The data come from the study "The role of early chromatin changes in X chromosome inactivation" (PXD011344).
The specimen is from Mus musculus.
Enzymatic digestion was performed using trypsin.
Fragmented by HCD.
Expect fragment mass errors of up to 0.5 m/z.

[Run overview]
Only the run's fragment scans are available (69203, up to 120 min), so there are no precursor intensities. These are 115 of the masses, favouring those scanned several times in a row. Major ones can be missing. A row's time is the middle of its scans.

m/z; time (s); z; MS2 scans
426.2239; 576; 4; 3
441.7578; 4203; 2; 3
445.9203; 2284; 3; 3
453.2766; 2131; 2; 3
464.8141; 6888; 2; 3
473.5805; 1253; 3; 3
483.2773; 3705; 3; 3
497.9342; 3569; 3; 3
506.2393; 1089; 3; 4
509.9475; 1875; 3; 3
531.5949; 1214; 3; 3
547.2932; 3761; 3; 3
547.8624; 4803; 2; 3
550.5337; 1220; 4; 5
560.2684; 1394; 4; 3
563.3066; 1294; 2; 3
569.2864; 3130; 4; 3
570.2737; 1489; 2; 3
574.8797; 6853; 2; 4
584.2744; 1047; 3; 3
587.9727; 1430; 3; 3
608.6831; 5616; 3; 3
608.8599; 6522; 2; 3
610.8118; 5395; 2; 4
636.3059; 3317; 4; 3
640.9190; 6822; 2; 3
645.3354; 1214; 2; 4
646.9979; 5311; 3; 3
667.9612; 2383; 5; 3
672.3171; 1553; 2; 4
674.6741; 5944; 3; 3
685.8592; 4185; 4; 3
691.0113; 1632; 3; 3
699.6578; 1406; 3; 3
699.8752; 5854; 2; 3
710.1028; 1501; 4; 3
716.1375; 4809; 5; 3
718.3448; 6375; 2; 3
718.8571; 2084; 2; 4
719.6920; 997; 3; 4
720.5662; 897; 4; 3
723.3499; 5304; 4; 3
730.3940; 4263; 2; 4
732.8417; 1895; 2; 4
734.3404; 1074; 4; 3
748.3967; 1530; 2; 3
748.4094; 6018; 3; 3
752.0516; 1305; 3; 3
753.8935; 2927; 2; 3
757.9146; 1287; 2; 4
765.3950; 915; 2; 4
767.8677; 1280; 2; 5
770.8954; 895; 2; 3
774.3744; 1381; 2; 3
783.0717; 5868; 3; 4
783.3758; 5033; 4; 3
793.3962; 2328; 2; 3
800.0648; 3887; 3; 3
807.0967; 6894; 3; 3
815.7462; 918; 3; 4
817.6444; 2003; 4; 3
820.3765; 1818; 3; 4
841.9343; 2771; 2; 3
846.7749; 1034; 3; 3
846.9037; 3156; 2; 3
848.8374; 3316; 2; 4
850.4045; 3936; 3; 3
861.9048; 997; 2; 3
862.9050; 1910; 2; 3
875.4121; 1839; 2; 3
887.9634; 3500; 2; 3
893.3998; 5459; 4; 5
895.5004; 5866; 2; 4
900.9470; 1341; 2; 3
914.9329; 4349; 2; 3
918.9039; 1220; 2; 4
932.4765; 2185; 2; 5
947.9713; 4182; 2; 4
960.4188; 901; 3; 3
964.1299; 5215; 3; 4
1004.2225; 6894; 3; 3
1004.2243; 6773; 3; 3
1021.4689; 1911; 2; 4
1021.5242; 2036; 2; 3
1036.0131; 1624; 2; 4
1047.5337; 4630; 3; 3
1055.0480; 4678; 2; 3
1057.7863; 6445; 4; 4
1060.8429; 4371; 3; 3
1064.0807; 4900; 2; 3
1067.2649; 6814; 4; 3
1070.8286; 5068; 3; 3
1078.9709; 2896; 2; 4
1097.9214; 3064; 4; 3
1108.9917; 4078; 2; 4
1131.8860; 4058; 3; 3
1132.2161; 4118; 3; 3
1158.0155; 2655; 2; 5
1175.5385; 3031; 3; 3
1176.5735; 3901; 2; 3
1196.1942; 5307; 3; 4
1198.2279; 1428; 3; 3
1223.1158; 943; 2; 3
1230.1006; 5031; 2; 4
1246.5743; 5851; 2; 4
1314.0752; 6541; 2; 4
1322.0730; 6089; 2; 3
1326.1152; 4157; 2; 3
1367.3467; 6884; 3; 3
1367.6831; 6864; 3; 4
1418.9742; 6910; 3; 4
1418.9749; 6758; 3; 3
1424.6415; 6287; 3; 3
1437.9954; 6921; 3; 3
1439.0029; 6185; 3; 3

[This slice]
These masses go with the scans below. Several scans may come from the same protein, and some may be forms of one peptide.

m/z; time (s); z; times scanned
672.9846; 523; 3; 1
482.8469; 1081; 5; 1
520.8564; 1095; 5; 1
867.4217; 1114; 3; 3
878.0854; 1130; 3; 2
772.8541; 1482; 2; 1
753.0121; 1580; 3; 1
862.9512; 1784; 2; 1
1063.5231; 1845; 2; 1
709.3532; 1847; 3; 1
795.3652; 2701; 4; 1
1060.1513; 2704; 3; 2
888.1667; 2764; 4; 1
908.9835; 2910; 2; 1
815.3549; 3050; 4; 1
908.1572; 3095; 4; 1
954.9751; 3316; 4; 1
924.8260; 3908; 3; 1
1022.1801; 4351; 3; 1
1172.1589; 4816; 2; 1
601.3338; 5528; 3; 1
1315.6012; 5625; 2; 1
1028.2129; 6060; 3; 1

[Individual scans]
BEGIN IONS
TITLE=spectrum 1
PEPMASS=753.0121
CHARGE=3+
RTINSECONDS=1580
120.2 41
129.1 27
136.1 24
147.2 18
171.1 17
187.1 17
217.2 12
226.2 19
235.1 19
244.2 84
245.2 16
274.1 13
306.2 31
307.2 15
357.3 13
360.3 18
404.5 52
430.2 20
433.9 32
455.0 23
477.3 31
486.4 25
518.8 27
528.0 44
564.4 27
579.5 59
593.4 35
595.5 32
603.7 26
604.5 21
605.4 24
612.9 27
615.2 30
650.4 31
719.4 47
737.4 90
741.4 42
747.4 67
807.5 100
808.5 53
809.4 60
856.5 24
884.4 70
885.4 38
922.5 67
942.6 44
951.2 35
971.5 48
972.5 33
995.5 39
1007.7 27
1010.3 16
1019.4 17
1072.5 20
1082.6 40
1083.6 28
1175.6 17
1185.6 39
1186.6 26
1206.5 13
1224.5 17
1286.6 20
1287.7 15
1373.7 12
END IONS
Rank 1: RDSAYGSFSTCSSTPDHTLPK
Confidence: 99%
Source protein: Protein Shroom2 (Shroom2, A2ALU4)
Explained peaks:
y1: 147.2
y2: 244.2
y3: 357.3
y5: 595.5
y7: 807.5
y7++: 404.5
y8++: 455.0
y9: 995.5
y10: 1082.6
y11: 1185.6
y12: 1286.6
y13: 1373.7
b4: 430.2
b6: 650.4
b7: 737.4
b8: 884.4
b9: 971.5
b9++: 486.4
b10: 1072.5
b11: 1175.6
b18++: 951.2
b19++: 1007.7
y2-H2O: 226.2
b7-H2O: 719.4
b11-H2O++: 579.5
a8: 856.5
y1-H2O or a1: 129.1
y11++ or b5: 593.4
p-H2O+++: 747.4
imm. F: 120.2
imm. Y: 136.1
y7 13C: 808.5
b8 13C: 885.4
b9 13C: 972.5
y10 13C: 1083.6
y11 13C: 1186.6
y12 13C: 1287.7

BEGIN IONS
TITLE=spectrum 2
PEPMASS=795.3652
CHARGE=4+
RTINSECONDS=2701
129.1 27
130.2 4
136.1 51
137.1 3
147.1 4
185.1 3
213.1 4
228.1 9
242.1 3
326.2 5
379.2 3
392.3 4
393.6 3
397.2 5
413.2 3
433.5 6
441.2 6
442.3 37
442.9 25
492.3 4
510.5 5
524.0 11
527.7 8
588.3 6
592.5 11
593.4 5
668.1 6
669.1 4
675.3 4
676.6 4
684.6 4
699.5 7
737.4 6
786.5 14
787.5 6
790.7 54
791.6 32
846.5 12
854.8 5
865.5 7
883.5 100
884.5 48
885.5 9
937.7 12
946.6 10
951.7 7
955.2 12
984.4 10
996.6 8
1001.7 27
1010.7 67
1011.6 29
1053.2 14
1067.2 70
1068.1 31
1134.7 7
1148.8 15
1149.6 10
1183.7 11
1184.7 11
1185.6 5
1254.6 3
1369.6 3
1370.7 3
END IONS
Rank 1: TSDHFSSMGSIDSLDHSSQLYPSGHLSSAK
Confidence: 90%
Source protein: Protein Shroom2 (Shroom2, A2ALU4)
Explained peaks:
y1: 147.1
y4: 392.3
y7: 699.5
y8: 786.5
y9: 883.5
y9++: 442.3
y10++: 524.0
y26++: 1369.6
b4: 441.2
b5: 588.3
b6: 675.3
b18++: 946.6
b19++: 1010.7
b20++: 1067.2
b21++: 1148.8
b24+++: 846.5
y1-H2O: 129.1
y22-H2O++: 1134.7
b18-H2O++: 937.7
b19-H2O++: 1001.7
a4: 413.2
imm. Y: 136.1
y8 13C: 787.5
y9 13C: 884.5

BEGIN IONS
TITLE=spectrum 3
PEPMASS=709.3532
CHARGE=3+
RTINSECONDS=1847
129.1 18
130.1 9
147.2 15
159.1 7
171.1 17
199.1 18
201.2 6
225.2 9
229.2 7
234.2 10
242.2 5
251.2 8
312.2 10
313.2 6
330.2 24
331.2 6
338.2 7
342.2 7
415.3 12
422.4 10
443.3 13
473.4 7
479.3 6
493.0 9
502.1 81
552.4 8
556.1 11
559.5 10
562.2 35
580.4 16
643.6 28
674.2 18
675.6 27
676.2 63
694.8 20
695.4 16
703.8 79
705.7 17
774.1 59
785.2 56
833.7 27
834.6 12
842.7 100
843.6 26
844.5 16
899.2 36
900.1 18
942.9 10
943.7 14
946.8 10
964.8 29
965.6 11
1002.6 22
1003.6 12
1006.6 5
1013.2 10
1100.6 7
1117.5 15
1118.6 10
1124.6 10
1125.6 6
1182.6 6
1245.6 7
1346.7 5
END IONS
Rank 1: TPMLHSLTQDGTWRPGNSK
Confidence: 99%
Source protein: Protein Shroom2 (Shroom2, A2ALU4)
Explained peaks:
y1: 147.2
y2: 234.2
y7: 844.5
y8++: 473.4
y9: 1002.6
y10: 1117.5
y10++: 559.5
y11: 1245.6
y12: 1346.7
y12++: 674.2
y14++: 774.1
y15++: 842.7
y16++: 899.2
y17++: 964.8
y17+++: 643.6
y18++: 1013.2
b2: 199.1
b3: 330.2
b4: 443.3
b5: 580.4
b10: 1124.6
b17++: 946.8
y1-H2O: 129.1
y9-H2O++: 493.0
y10-NH3: 1100.6
y15-H2O++: 833.7
b3-H2O: 312.2
a2: 171.1
a4: 415.3
a5: 552.4
y9++ or y5: 502.1
y15+++ or b5-H2O: 562.2
imm. W: 159.1
y9 13C: 1003.6
y10 13C: 1118.6
b10 13C: 1125.6

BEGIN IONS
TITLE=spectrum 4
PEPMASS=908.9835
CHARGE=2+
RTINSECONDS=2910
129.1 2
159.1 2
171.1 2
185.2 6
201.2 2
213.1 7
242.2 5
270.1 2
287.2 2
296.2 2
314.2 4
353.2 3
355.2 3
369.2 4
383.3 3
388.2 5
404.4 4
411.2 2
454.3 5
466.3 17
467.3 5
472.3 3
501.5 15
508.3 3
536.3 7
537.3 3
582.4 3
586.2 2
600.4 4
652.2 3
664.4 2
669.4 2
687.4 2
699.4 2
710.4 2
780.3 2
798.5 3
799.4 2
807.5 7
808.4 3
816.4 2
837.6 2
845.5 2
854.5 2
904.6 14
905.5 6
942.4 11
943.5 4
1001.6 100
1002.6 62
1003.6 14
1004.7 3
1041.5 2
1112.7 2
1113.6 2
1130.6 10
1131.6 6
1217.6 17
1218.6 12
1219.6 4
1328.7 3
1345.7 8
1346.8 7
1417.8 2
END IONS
Rank 1: LVTSAQSEPPPPFPPPR
Confidence: 99%
Source protein: Inactive tyrosine-protein kinase PEAK1 (Peak1, Q69Z38)
Explained peaks:
y3: 369.2
y4: 466.3
y6: 710.4
y7: 807.5
y8: 904.6
y9: 1001.6
y9++: 501.5
y10: 1130.6
y11: 1217.6
y12: 1345.7
b2: 213.1
b3: 314.2
b5: 472.3
b6: 600.4
b7: 687.4
b8: 816.4
y10-H2O: 1112.7
y12-NH3: 1328.7
b3-H2O: 296.2
b4-H2O: 383.3
b5-H2O: 454.3
b6-H2O: 582.4
b7-H2O: 669.4
b8-H2O: 798.5
a2: 185.2
y4 13C: 467.3
y7 13C: 808.4
y8 13C: 905.5
y9 13C: 1002.6
y10 13C: 1131.6
y11 13C: 1218.6
y12 13C: 1346.8

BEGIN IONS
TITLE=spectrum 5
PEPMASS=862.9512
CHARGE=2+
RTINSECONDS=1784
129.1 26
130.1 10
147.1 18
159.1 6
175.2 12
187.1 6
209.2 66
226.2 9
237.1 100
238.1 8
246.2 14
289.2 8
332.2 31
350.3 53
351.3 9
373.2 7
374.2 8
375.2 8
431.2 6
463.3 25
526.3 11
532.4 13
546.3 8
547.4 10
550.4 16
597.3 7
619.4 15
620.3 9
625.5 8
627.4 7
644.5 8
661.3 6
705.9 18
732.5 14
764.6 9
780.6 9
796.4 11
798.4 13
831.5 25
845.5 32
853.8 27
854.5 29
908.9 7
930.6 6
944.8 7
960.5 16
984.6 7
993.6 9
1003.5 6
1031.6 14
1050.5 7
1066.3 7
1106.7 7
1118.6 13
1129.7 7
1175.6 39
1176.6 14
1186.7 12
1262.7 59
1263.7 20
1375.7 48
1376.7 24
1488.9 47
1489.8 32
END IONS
Rank 1: HVILSGSAEVISNEGGR
Confidence: 99%
Source protein: Inactive tyrosine-protein kinase PEAK1 (Peak1, Q69Z38)
Explained peaks:
y1: 175.2
y3: 289.2
y6: 619.4
y7: 732.5
y8: 831.5
y9: 960.5
y10: 1031.6
y11: 1118.6
y12: 1175.6
y13: 1262.7
y14: 1375.7
y15: 1488.9
b2: 237.1
b3: 350.3
b4: 463.3
b5: 550.4
b10: 993.6
b11: 1106.7
b3-H2O: 332.2
a2: 209.2
b5-H2O or y5: 532.4
p-H2O++: 853.8
b3 13C: 351.3
y12 13C: 1176.6
y13 13C: 1263.7
y14 13C: 1376.7
y15 13C: 1489.8

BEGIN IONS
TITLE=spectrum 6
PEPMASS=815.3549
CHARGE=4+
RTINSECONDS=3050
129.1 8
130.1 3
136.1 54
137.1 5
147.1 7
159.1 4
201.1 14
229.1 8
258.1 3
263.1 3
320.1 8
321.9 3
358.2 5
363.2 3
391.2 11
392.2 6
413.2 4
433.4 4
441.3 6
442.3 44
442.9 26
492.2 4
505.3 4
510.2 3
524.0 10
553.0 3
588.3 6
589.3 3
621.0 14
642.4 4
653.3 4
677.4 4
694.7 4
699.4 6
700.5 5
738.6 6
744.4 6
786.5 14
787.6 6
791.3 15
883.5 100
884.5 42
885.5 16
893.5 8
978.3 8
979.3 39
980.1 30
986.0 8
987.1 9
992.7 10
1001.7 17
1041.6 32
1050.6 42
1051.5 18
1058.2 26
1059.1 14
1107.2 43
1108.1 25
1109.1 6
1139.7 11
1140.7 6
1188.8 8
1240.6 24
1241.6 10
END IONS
Rank 1: TSDHFSSMGS(+79.97)IDSLDHSSQLYPSGHLSSAK
Confidence: 25%
Next best: TSDHFS(+79.97)SMGSIDSLDHSSQLYPSGHLSSAK, probability 15%; TSDHFSSMGSIDSLDHS(+79.97)SQLYPSGHLSSAK, probability 15%; TSDHFSS(+79.97)MGSIDSLDHSSQLYPSGHLSSAK, probability 15%
Source protein: Protein Shroom2 (Shroom2, A2ALU4), if the peptide is right
Explained peaks, assuming the first:
y1: 147.1
y5: 505.3
y6: 642.4
y6++: 321.9
y7: 699.4
y8: 786.5
y9: 883.5
y9++: 442.3
y10++: 524.0
b4: 441.3
b5: 588.3
b8: 893.5
b19++: 1050.6
b20++: 1107.2
b21++: 1188.8
y1-H2O: 129.1
y2-NH3: 201.1
b10-H3PO4++: 510.2
b19-H3PO4++: 1001.7
b19-H2O++: 1041.6
b20-H3PO4++: 1058.2
b21-H3PO4++: 1139.7
a4: 413.2
imm. Y: 136.1
y8 13C: 787.6
y9 13C: 884.5

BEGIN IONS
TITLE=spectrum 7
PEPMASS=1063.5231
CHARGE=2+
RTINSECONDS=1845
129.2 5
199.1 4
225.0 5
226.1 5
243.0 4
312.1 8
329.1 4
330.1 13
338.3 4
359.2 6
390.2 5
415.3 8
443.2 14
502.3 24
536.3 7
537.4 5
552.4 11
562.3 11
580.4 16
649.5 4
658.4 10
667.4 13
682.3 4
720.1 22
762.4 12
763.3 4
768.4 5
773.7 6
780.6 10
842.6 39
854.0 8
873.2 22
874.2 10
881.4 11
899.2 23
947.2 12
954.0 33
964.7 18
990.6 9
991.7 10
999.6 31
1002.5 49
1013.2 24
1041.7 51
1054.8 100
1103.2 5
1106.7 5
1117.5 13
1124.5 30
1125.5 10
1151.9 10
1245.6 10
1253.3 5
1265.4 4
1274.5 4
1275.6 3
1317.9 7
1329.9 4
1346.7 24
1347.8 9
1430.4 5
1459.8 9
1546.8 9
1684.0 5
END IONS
Same neutral mass as scan 3, in a different charge state and at about the same time. Shared peaks include scan 3's y9, y10, y11, y12, y15++, y16++, y17++ and y18++.
Rank 1: TPMLHSLTQDGTWRPGNSK
Confidence: 99%
Source protein: Protein Shroom2 (Shroom2, A2ALU4)
Explained peaks:
y5: 502.3
y6: 658.4
y9: 1002.5
y10: 1117.5
y11: 1245.6
y12: 1346.7
y13: 1459.8
y14: 1546.8
y15: 1684.0
y15++: 842.6
y16++: 899.2
y17++: 964.7
y18++: 1013.2
b2: 199.1
b3: 330.1
b4: 443.2
b5: 580.4
b6: 667.4
b7: 780.6
b8: 881.4
b10: 1124.5
b17++: 947.2
b18++: 990.6
y1-H2O: 129.2
b3-H2O: 312.1
b5-H2O: 562.3
b6-H2O: 649.5
b7-H2O: 762.4
b9-H2O: 991.7
b10-H2O: 1106.7
a4: 415.3
a5: 552.4
p-H2O++: 1054.8
b7-H2O 13C: 763.3
b10 13C: 1125.5
y12 13C: 1347.8

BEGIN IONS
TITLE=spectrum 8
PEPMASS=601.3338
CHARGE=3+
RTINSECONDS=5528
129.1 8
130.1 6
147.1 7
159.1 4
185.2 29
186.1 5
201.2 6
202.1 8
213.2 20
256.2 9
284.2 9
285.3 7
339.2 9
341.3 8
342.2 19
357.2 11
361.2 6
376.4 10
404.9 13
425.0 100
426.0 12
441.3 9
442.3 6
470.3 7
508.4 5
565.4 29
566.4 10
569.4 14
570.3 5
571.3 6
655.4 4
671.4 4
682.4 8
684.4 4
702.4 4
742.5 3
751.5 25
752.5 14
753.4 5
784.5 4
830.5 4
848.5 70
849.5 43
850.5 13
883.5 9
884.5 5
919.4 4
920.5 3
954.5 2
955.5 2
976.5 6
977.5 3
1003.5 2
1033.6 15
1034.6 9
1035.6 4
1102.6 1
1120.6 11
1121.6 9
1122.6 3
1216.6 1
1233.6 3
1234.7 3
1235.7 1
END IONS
Rank 1: LVEVQLSGGAPWGFTLK
Confidence: 99%
Source protein: Protein Shroom2 (Shroom2, A2ALU4)
Explained peaks:
y1: 147.1
y3: 361.2
y4: 508.4
y5: 565.4
y6: 751.5
y6++: 376.4
y7: 848.5
y7++: 425.0
y8: 919.4
y9: 976.5
y10: 1033.6
y11: 1120.6
y12: 1233.6
b2: 213.2
b3: 342.2
b4: 441.3
b5: 569.4
b6: 682.4
b9: 883.5
b10: 954.5
y1-H2O: 129.1
y7-H2O: 830.5
y11-H2O: 1102.6
b8-H2O++: 404.9
a2: 185.2
imm. W: 159.1
y5 13C: 566.4
b5 13C: 570.3
y7 13C: 849.5
b9 13C: 884.5
y8 13C: 920.5
y9 13C: 977.5
y10 13C: 1034.6
y11 13C: 1121.6
y12 13C: 1234.7

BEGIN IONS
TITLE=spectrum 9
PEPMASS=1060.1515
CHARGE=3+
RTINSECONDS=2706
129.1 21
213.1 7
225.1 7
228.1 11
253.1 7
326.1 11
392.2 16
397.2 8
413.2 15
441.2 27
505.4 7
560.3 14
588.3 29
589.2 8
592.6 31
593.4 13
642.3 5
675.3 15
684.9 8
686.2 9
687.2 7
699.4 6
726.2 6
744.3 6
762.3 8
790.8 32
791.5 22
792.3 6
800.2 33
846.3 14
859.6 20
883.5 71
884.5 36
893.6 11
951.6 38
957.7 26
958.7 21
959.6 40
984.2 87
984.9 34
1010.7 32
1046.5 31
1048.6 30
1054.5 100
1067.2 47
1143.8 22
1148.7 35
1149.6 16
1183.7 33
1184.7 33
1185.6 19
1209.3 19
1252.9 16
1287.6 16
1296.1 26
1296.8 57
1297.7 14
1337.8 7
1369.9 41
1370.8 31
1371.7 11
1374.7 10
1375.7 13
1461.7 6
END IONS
Same neutral mass as scan 2, in a different charge state and at about the same time. Recurring here: scan 2's b6, b19++, b20++, b21++, y4, y7, y9 and y26++.
Rank 1: TSDHFSSMGSIDSLDHSSQLYPSGHLSSAK
Confidence: 99%
Source protein: Protein Shroom2 (Shroom2, A2ALU4)
Explained peaks:
y4: 392.2
y5: 505.4
y5++: 253.1
y6: 642.3
y7: 699.4
y9: 883.5
y10: 1046.5
y12: 1287.6
y13: 1374.7
y14: 1461.7
y15++: 800.2
y18++: 957.7
y22++: 1143.8
y23++: 1209.3
y24++: 1252.9
y25++: 1296.1
y26++: 1369.9
y27+++: 959.6
b4: 441.2
b5: 588.3
b6: 675.3
b7: 762.3
b8: 893.6
b15++: 790.8
b16++: 859.6
b19++: 1010.7
b20++: 1067.2
b21++: 1148.7
b25++: 1337.8
y1-H2O: 129.1
b7-H2O: 744.3
a4: 413.2
a5: 560.3
p-H2O+++: 1054.5
b5 13C: 589.2
y9 13C: 884.5

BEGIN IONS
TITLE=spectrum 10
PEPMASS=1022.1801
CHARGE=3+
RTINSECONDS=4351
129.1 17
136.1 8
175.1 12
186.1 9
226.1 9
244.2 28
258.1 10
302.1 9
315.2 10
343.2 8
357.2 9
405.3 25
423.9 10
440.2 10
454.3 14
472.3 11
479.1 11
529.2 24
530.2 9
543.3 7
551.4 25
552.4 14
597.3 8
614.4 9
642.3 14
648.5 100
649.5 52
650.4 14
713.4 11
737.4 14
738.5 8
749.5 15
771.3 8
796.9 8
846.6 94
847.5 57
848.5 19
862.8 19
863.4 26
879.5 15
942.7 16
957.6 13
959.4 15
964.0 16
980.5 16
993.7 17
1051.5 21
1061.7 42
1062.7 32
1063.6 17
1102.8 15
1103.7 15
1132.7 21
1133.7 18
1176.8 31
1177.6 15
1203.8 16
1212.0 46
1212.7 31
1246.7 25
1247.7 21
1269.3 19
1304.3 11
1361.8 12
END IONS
Rank 1: GAVDDAIAFGEKTDQ(+0.98)EGLNASQPTPPPLPK
Confidence: 30%
Next best: GAVDDAIAFGEKTDQEGLN(+0.98)ASQPTPPPLPK, probability 30%; GAVDDAIAFGEKTDQEGLNASQPTPPPLPK via the M+1 peak, probability 20%; GAVDDAIAFGEKTDQEGLNASQ(+0.98)PTPPPLPK, probability 10%
Source protein: Inactive tyrosine-protein kinase PEAK1 (Peak1, Q69Z38)
Explained peaks, assuming the first:
y2: 244.2
y3: 357.2
y4: 454.3
y5: 551.4
y6: 648.5
y7: 749.5
y8: 846.6
y8++: 423.9
y10: 1061.7
y11: 1132.7
y12: 1246.7
y22++: 1176.8
y23++: 1212.0
y25++: 1304.3
y26++: 1361.8
b2: 129.1
b4: 343.2
b6: 529.2
b7: 642.3
b8: 713.4
y2-H2O: 226.1
y9-NH3: 957.6
b5-H2O: 440.2
b20-H2O++: 993.7
a4: 315.2
a7: 614.4
b6 13C: 530.2
y6 13C: 649.5
y8 13C: 847.5
y10 13C: 1062.7
y11 13C: 1133.7
y12 13C: 1247.7

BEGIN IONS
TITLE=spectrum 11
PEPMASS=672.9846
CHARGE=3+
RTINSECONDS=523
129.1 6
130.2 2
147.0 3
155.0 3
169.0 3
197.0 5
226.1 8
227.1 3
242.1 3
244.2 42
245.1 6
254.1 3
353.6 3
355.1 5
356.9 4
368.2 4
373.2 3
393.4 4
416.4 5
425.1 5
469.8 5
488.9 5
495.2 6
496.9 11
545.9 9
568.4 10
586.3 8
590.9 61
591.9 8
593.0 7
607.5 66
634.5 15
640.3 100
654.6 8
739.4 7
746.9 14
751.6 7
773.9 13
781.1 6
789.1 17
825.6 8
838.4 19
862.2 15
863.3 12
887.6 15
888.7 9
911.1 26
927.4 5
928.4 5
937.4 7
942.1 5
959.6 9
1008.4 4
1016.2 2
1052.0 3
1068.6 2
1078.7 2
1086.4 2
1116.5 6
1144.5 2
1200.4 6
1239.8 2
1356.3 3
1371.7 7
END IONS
Rank 1: VPGNSS(+79.97)KSPRPEDNVEPK
Confidence: 40%
Next best: VPGNS(+79.97)SKSPRPEDNVEPK, probability 35%; VPGNSSKS(+79.97)PRPEDNVEPK, probability 20%
Source protein: Protein Shroom2 (Shroom2, A2ALU4)
Explained peaks, assuming the first:
y1: 147.0
y2: 244.2
y3: 373.2
y5: 586.3
y8: 927.4
y10++: 590.9
y11++: 634.5
y14++: 825.6
y16++: 911.1
y17++: 959.6
b2: 197.0
b3: 254.1
b4: 368.2
b10++: 545.9
b16++: 887.6
y1-H2O: 129.1
y3-H2O: 355.1
y5-H2O: 568.4
y16-H3PO4++: 862.2
b8-H3PO4: 739.4
b10-H3PO4++: 496.9
b16-H3PO4++: 838.4
a2: 169.0
y17-H3PO4+++ or y16+++: 607.5
p-H3PO4+++: 640.3

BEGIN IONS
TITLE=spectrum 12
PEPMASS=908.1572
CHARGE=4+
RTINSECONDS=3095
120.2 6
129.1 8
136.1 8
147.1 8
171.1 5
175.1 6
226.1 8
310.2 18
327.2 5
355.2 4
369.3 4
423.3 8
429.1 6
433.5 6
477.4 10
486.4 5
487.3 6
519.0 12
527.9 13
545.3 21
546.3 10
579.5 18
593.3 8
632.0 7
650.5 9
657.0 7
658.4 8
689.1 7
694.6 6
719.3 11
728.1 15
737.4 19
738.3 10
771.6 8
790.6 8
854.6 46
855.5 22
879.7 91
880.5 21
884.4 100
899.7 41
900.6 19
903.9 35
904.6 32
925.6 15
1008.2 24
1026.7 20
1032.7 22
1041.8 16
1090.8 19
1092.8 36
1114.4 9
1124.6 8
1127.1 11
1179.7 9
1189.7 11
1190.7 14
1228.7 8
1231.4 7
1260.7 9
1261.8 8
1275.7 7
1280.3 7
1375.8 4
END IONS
Rank 1: RDSAYGSFSTCSSTPDHTLPKADASS(+79.97)TENILYK
Confidence: 30%
Next best: RDSAYGSFSTCSSTPDHTLPKADAS(+79.97)STENILYK, probability 25%; RDSAYGSFSTCSSTPDHT(+79.97)LPKADASSTENILYK, probability 10%
Source protein: Protein Shroom2 (Shroom2, A2ALU4), if the peptide is right
Explained peaks, assuming the first:
y1: 147.1
y2: 310.2
y3: 423.3
y5: 650.5
y17+++: 657.0
y19++: 1090.8
b5: 593.3
b7: 737.4
b7++: 369.3
b9++: 486.4
b12++: 632.0
b26++: 1375.8
y9-H3PO4++: 519.0
y24-H3PO4+++: 854.6
b7-H2O: 719.3
y19-H3PO4++ or y18++: 1041.8
p-H2O++++: 903.9
imm. F: 120.2
imm. Y: 136.1
b7 13C: 738.3

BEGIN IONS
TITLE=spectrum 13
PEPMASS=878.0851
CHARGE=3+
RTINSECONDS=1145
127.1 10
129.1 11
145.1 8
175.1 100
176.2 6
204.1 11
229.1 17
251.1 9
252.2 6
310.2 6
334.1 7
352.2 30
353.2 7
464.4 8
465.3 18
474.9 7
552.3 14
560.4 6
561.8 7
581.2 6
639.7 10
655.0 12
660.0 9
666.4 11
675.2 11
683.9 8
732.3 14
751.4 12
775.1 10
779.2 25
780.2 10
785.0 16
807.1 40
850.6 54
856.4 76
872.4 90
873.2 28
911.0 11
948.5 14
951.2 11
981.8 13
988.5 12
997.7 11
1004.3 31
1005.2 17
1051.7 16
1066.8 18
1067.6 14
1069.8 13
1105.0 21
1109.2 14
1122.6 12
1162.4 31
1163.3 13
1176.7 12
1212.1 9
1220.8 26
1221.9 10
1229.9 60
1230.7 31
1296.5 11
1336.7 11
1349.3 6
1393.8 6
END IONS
Rank 1: LTHLSSGKEIGNVGYQSEGHLDC(+31.99)R
Confidence: 90%
Source protein: Protein Shroom2 (Shroom2, A2ALU4)
Explained peaks:
y1: 175.1
y2: 310.2
y5: 675.2
y6: 732.3
y8: 948.5
y8++: 474.9
y11: 1296.5
y18++: 997.7
y22+++: 807.1
b3: 352.2
b4: 465.3
b5: 552.3
b13: 1336.7
b14: 1393.8
b15++: 779.2
b18++: 951.2
b21++: 1105.0
b22++: 1162.4
b23++: 1229.9
y18-H2O++: 988.5
b3-H2O: 334.1
y14-H2O++ or b22+++: 775.1
p-H2O+++: 872.4
b3 13C: 353.2

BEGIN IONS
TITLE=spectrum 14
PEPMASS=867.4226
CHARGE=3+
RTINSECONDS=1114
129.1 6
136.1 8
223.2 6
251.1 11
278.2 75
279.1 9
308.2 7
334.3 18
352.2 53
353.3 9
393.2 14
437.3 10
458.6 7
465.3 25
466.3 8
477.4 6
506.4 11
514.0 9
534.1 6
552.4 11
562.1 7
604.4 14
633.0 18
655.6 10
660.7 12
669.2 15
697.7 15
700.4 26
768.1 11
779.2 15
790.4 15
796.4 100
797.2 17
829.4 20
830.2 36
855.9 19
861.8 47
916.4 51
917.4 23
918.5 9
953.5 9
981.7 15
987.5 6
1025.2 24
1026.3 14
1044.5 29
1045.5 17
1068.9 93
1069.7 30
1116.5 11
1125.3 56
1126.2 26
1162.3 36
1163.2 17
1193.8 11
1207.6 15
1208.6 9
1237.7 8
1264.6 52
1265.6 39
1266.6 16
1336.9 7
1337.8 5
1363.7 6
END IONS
Against scan 13, the neutral mass is about 31.99 Da lighter. The peaks in common include scan 13's b3, b4, b5, b13, b15++ and b22++. Shifted by that mass, divided by the ion's charge: scan 13's y2 to 278.2, y6 to 700.4, y8 to 916.4, y8++ to 458.6, y11 to 1264.6.
Rank 1: LTHLSSGKEIGNVGYQSEGHLDCR
Confidence: 99%
Source protein: Protein Shroom2 (Shroom2, A2ALU4)
Explained peaks:
y2: 278.2
y3: 393.2
y4: 506.4
y6: 700.4
y7: 829.4
y8: 916.4
y8++: 458.6
y9: 1044.5
y10: 1207.6
y10++: 604.4
y11: 1264.6
y11++: 633.0
y12: 1363.7
y14++: 768.1
y18++: 981.7
y19++: 1025.2
y20++: 1068.9
y21++: 1125.3
y22++: 1193.8
y22+++: 796.4
b3: 352.2
b4: 465.3
b5: 552.4
b9: 953.5
b9++: 477.4
b10++: 534.1
b12: 1237.7
b13: 1336.9
b13++: 669.2
b14++: 697.7
b15++: 779.2
b22++: 1162.3
b3-H2O: 334.3
a4: 437.3
p-H2O+++: 861.8
imm. Y: 136.1
b3 13C: 353.3
b4 13C: 466.3
y8 13C: 917.4
y9 13C: 1045.5
y10 13C: 1208.6
y11 13C: 1265.6
b13 13C: 1337.8

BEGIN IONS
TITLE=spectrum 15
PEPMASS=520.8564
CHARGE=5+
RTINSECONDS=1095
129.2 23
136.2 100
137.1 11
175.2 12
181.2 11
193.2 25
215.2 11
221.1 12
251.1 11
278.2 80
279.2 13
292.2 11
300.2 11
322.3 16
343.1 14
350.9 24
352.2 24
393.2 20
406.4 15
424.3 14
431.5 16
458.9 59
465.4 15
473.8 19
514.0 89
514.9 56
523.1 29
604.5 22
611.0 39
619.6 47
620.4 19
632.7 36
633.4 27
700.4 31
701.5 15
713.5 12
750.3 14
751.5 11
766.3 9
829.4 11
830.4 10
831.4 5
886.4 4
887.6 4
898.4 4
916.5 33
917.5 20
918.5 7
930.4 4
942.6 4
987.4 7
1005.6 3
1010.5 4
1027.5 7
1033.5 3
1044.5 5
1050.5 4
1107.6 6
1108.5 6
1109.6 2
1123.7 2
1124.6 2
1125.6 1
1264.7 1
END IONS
Same neutral mass as scan 14, in a different charge state and at about the same time. Recurring here: scan 14's y6, y7, y8, y8++, y9, y10++, y11 and y11++.
Rank 1: LTHLSSGKEIGNVGYQSEGHLDCR
Confidence: 99%
Source protein: Protein Shroom2 (Shroom2, A2ALU4)
Explained peaks:
y1: 175.2
y2: 278.2
y3: 393.2
y5++: 322.3
y6: 700.4
y6++: 350.9
y7: 829.4
y8: 916.5
y8++: 458.9
y9: 1044.5
y9++: 523.1
y10++: 604.5
y11: 1264.7
y11++: 632.7
b2: 215.2
b4: 465.4
b11: 1123.7
b12++: 619.6
b17++: 886.4
y8-H2O: 898.4
y9-NH3: 1027.5
imm. Y: 136.2
y6 13C: 701.5
y8 13C: 917.5

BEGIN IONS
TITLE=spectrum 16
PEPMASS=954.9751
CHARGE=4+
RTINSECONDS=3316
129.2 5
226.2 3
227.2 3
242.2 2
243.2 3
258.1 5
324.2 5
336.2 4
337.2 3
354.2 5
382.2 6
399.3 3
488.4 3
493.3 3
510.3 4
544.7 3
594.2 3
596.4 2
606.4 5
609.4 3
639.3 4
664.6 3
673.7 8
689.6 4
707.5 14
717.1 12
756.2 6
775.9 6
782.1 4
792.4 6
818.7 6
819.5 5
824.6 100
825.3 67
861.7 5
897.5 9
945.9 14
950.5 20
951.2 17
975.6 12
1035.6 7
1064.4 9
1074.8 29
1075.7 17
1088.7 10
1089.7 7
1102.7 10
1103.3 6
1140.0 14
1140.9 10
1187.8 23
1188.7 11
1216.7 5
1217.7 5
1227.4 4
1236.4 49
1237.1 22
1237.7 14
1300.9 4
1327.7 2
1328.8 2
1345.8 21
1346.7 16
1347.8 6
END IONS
Rank 1: ELLHITPGGGLQEPPEPSQDDNPTQVRWPGSAHQK via the M+1 peak
Confidence: 80%
Source protein: Protein Shroom2 (Shroom2, A2ALU4), if the peptide is right
Explained peaks:
y4++: 242.2
y19++: 1074.8
y19+++: 717.1
y21++: 1187.8
y22++: 1236.4
y22+++: 824.6
y23++: 1300.9
b2: 243.2
b4: 493.3
b5: 606.4
b6: 707.5
b10: 975.6
b10++: 488.4
b11: 1088.7
b12: 1216.7
b13: 1345.8
b13++: 673.7
y1-H2O: 129.2
y2-NH3: 258.1
b13-H2O: 1327.7
b13-NH3: 1328.8
p-H2O++++: 950.5
b11 13C: 1089.7
b12 13C: 1217.7
b13 13C: 1346.7

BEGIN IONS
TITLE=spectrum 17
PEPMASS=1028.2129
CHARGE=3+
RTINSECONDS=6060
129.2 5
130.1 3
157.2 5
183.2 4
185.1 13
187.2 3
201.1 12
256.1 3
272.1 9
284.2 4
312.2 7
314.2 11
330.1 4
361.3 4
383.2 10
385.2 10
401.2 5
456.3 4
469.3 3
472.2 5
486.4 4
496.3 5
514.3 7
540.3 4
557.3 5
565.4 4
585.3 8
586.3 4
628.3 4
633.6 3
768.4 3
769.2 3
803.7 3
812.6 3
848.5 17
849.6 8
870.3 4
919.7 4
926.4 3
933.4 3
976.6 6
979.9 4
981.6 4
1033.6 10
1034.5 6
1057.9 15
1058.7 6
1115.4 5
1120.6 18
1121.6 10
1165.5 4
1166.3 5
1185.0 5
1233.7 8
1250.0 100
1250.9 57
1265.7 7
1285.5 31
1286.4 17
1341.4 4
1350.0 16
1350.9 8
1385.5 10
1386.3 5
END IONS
Against scan 8, this peptide measures about 1280.64 Da heavier. The peaks in common include scan 8's y3, y5, y7, y9, y10, y11 and y12.
Rank 1: LAEAEAPATDGVRLVEVQLSGGAPWGFTLK
Confidence: 99%
Source protein: Protein Shroom2 (Shroom2, A2ALU4)
Explained peaks:
y3: 361.3
y5: 565.4
y7: 848.5
y9: 976.6
y10: 1033.6
y11: 1120.6
y12: 1233.7
y20++: 1057.9
y24++: 1250.0
y25++: 1285.5
y26++: 1350.0
y27++: 1385.5
b2: 185.1
b3: 314.2
b4: 385.2
b5: 514.3
b6: 585.3
y1-H2O: 129.2
b5-H2O: 496.3
a2: 157.2
a6: 557.3
b6 13C: 586.3
y7 13C: 849.6
y10 13C: 1034.5
y11 13C: 1121.6

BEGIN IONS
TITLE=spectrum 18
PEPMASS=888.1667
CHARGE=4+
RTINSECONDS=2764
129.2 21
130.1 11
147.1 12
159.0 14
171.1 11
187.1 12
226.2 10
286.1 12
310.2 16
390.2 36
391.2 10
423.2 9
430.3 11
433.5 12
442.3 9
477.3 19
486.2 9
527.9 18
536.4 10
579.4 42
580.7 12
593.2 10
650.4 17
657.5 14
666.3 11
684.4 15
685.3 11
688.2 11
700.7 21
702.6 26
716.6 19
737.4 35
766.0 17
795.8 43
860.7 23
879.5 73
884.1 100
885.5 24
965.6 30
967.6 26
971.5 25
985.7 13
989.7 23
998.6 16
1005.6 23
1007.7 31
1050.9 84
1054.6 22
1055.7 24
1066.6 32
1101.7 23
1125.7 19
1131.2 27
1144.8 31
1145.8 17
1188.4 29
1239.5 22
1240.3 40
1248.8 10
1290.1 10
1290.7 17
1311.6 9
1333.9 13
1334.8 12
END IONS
Against scan 1, this peptide measures about 1292.62 Da heavier. Shared peaks include that scan's b4, b7, b9, b9++, b19++ and y1. Moved by the same mass, divided by the ion's charge: scan 1's y7++ to 1050.9 (y19++ here).
Rank 1: RDSAYGSFSTCSSTPDHTLPKADASSTENILYK
Confidence: 99%
Source protein: Protein Shroom2 (Shroom2, A2ALU4)
Explained peaks:
y1: 147.1
y2: 310.2
y3: 423.2
y4: 536.4
y6++: 390.2
y8: 967.6
y9: 1054.6
y10: 1125.7
y12: 1311.6
y19++: 1050.9
y21++: 1144.8
y22++: 1188.4
y24++: 1290.1
y24+++: 860.7
y25++: 1333.9
b4: 430.3
b5: 593.2
b7: 737.4
b9: 971.5
b9++: 486.2
b19++: 1007.7
b24++: 1248.8
b29+++: 1005.6
b19-H2O++: 998.6
a1 or y1-H2O: 129.2
y9++ or b10-H2O++: 527.9
y5 or b6: 650.4
p-H2O++++: 884.1

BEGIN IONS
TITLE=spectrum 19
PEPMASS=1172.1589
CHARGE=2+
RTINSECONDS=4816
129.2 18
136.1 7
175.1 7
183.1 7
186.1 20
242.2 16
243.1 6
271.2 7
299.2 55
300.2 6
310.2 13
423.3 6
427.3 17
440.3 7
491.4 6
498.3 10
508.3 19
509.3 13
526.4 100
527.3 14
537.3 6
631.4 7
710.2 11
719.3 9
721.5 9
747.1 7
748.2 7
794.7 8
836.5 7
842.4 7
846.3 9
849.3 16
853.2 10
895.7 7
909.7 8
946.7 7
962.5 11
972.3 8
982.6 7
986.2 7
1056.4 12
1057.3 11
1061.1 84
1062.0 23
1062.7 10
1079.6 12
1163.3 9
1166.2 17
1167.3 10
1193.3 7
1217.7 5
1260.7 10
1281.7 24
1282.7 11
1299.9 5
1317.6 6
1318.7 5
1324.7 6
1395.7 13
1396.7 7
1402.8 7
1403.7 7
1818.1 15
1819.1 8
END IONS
Rank 1: NAIKVPIVINPNAYDNLAIYK
Confidence: 99%
Source protein: Inactive tyrosine-protein kinase PEAK1 (Peak1, Q69Z38)
Explained peaks:
y2: 310.2
y3: 423.3
y6: 721.5
y7: 836.5
y11: 1281.7
y12: 1395.7
y16: 1818.1
y16++: 909.7
y19++: 1079.6
b2: 186.1
b3: 299.2
b4: 427.3
b5: 526.4
b10: 1062.7
y1-H2O: 129.2
y8-NH3: 982.6
b5-H2O: 508.3
a3: 271.2
a5: 498.3
p-H2O++: 1163.3
imm. Y: 136.1
b5 13C: 527.3
y11 13C: 1282.7
y12 13C: 1396.7
y16 13C: 1819.1

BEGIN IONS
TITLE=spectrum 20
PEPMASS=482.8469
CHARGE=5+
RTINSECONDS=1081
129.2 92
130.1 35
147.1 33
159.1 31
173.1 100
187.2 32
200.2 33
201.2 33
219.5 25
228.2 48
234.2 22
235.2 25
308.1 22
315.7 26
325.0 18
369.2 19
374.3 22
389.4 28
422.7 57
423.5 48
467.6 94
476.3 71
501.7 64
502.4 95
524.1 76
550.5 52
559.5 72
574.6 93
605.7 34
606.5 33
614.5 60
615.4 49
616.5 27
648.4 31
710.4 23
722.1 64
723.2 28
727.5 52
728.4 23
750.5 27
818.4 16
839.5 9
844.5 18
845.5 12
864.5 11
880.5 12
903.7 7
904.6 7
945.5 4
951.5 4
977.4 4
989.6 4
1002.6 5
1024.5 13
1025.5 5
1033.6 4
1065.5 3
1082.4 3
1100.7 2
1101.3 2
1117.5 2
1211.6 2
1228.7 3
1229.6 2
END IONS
Relative to scan 3, this peptide measures about 284.16 Da heavier. The peaks in common include that scan's y1, y2, y7, y9, y10 and y10++. Shifted by that mass: scan 3's b3 to 614.5 (b5 here), b4 to 727.5 (b6 here), b5 to 864.5 (b7 here).
Rank 1: QRTPMLHSLTQDGTWRPGNSK
Confidence: 99%
Source protein: Protein Shroom2 (Shroom2, A2ALU4)
Explained peaks:
y1: 147.1
y2: 234.2
y5: 502.4
y7: 844.5
y8: 945.5
y9: 1002.6
y10: 1117.5
y10++: 559.5
b5: 614.5
b5++: 308.1
b6: 727.5
b7: 864.5
b8: 951.5
b8++: 476.3
b10+++: 389.4
y1-H2O: 129.2
y10-NH3: 1100.7
y11-NH3: 1228.7
b3-NH3: 369.2
b6-NH3: 710.4
b10-H2O++: 574.6
imm. W: 159.1
b6 13C: 728.4
y7 13C: 845.5
y11-NH3 13C: 1229.6

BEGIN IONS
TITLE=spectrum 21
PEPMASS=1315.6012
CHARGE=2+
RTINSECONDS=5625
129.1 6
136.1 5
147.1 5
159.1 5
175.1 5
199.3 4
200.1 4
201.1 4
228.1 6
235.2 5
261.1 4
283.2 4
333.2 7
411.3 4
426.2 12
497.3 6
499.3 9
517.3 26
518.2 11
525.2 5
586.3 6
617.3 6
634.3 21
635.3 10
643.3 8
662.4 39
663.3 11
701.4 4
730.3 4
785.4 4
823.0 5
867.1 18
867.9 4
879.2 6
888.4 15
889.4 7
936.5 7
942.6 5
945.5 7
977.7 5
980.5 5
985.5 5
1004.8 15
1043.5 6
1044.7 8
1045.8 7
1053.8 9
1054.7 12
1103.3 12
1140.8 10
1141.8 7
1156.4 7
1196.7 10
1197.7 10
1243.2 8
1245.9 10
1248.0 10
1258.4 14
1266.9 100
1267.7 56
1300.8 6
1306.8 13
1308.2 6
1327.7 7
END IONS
Rank 1: YFDVHPEPAASLFLNTSGS(+79.97)PSWK
Confidence: 70%
Next best: YFDVHPEPAASLFLNTS(+79.97)GSPSWK, probability 25%
Source protein: Protein Shroom2 (Shroom2, A2ALU4)
Explained peaks, assuming the first:
y1: 147.1
y2: 333.2
y4: 517.3
y9: 1043.5
y10: 1156.4
y19++: 1053.8
y20++: 1103.3
b3: 426.2
b4: 525.2
b5: 662.4
b7: 888.4
b8: 985.5
b12: 1327.7
y1-H2O: 129.1
y4-H2O: 499.3
y5-H3PO4: 586.3
y6-H3PO4: 643.3
y7-H3PO4: 730.3
y9-H3PO4: 945.5
y16-H3PO4++: 823.0
y19-H3PO4++: 1004.8
y19-H2O++: 1044.7
b11-H2O: 1196.7
a2: 283.2
a4: 497.3
a5: 634.3
p-H3PO4++: 1266.9
p-H2O++: 1306.8
imm. W: 159.1
y4 13C: 518.2
b5 13C: 663.3
b7 13C: 889.4

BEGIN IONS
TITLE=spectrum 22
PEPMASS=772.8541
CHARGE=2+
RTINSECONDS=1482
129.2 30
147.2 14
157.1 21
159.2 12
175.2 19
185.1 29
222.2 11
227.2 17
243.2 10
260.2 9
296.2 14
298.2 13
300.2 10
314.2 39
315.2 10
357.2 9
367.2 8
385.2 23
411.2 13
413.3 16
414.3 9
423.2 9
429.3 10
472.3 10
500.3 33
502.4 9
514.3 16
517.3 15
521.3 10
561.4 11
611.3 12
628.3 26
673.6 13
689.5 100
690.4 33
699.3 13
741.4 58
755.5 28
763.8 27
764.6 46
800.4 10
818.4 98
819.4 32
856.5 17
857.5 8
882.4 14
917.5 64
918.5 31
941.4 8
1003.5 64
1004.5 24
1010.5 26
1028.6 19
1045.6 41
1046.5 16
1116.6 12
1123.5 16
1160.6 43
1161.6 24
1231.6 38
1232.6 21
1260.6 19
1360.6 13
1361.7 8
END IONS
Rank 1: SPEADQVEPACGVSR
Confidence: 99%
Source protein: Protein FAM110B (Fam110b, Q8C739)
Explained peaks:
y1: 175.2
y5: 521.3
y7: 689.5
y8: 818.4
y9: 917.5
y10: 1045.6
y11: 1160.6
y12: 1231.6
y13: 1360.6
b2: 185.1
b3: 314.2
b4: 385.2
b5: 500.3
b6: 628.3
b8: 856.5
y8-H2O: 800.4
b3-H2O: 296.2
b4-H2O: 367.2
b6-NH3: 611.3
a4: 357.2
a5: 472.3
a2 or y1-H2O: 157.1
p-H2O++: 763.8
y7 13C: 690.4
y8 13C: 819.4
b8 13C: 857.5
y9 13C: 918.5
y10 13C: 1046.5
y11 13C: 1161.6
y12 13C: 1232.6
y13 13C: 1361.7

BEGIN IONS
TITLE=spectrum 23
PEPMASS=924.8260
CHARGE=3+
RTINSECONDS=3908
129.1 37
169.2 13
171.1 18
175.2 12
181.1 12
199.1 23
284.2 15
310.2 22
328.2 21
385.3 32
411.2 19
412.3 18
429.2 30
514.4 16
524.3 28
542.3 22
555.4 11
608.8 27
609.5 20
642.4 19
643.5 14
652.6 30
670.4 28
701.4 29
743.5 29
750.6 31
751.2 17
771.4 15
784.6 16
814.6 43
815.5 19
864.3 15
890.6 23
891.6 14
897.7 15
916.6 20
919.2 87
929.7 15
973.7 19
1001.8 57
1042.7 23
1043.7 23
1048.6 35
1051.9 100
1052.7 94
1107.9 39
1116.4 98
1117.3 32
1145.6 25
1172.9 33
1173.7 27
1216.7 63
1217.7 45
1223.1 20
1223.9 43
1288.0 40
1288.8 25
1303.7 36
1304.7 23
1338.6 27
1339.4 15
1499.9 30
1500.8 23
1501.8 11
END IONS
Rank 1: PTETLQTGSMVKPVSPAGTFTSAVPLR
Confidence: 99%
Source protein: Protein FAM110B (Fam110b, Q8C739)
Explained peaks:
y1: 175.2
y3: 385.3
y5: 555.4
y6: 642.4
y7: 743.5
y8: 890.6
y10: 1048.6
y12: 1216.7
y12++: 608.8
y13: 1303.7
y13++: 652.6
y15: 1499.9
y15++: 750.6
y16++: 814.6
y17++: 864.3
y18++: 929.7
y20++: 1001.8
y21++: 1051.9
y22++: 1116.4
y23++: 1172.9
y24++: 1223.1
y25++: 1288.0
y26++: 1338.6
b2: 199.1
b3: 328.2
b4: 429.2
b5: 542.3
b6: 670.4
b7: 771.4
b11: 1145.6
b2-H2O: 181.1
b3-H2O: 310.2
b4-H2O: 411.2
b5-H2O: 524.3
a2: 171.1
a5: 514.4
p-H2O+++: 919.2
y12 13C: 1217.7
y13 13C: 1304.7
y15 13C: 1500.8

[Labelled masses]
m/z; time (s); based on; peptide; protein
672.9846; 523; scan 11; VPGNSS(+79.97)KSPRPEDNVEPK (site uncertain); Shroom2
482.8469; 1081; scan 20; QRTPMLHSLTQDGTWRPGNSK; Shroom2
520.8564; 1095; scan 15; LTHLSSGKEIGNVGYQSEGHLDCR; Shroom2
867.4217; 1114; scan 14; LTHLSSGKEIGNVGYQSEGHLDCR; Shroom2
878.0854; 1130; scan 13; LTHLSSGKEIGNVGYQSEGHLDC(+31.99)R; Shroom2
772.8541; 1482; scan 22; SPEADQVEPACGVSR; Fam110b
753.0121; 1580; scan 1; RDSAYGSFSTCSSTPDHTLPK; Shroom2
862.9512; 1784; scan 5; HVILSGSAEVISNEGGR; Peak1
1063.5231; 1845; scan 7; TPMLHSLTQDGTWRPGNSK; Shroom2
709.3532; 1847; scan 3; TPMLHSLTQDGTWRPGNSK; Shroom2
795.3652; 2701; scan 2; TSDHFSSMGSIDSLDHSSQLYPSGHLSSAK; Shroom2
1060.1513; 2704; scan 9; TSDHFSSMGSIDSLDHSSQLYPSGHLSSAK; Shroom2
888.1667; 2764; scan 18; RDSAYGSFSTCSSTPDHTLPKADASSTENILYK; Shroom2
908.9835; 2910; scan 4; LVTSAQSEPPPPFPPPR; Peak1
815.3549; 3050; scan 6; TSDHFSSMGS(+79.97)IDSLDHSSQLYPSGHLSSAK (only a guess); Shroom2, if the peptide is right
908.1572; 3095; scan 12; RDSAYGSFSTCSSTPDHTLPKADASS(+79.97)TENILYK (only a guess); Shroom2, if the peptide is right
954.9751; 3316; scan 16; ELLHITPGGGLQEPPEPSQDDNPTQVRWPGSAHQK via the M+1 peak (uncertain); Shroom2, if the peptide is right
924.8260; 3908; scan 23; PTETLQTGSMVKPVSPAGTFTSAVPLR; Fam110b
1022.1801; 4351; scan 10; GAVDDAIAFGEKTDQ(+0.98)EGLNASQPTPPPLPK (modification uncertain); Peak1
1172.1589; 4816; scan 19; NAIKVPIVINPNAYDNLAIYK; Peak1
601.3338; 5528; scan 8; LVEVQLSGGAPWGFTLK; Shroom2
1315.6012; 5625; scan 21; YFDVHPEPAASLFLNTSGS(+79.97)PSWK (site uncertain); Shroom2
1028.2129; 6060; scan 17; LAEAEAPATDGVRLVEVQLSGGAPWGFTLK; Shroom2

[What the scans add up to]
- Scans 1, 2, 3, 7, 8, 9, 11, 13, 14, 15, 17, 18, 20 and 21: 10 peptides of Protein Shroom2 (Shroom2, A2ALU4). These scans cover residues 13-42, 122-144, 168-197, 211-243, 278-295, 378-401 and 604-624 of its 1481 residues. Scans 6, 12 and 16 may belong here too.
- Scans 4, 5, 10 and 19: 4 peptides of Inactive tyrosine-protein kinase PEAK1 (Peak1, Q69Z38). These scans cover residues 209-225, 619-639, 857-873 and 1118-1147 of its 1735 residues.
- Scans 22 and 23: 2 peptides of Protein FAM110B (Fam110b, Q8C739). These scans cover residues 2-28 and 234-248 of its 366 residues.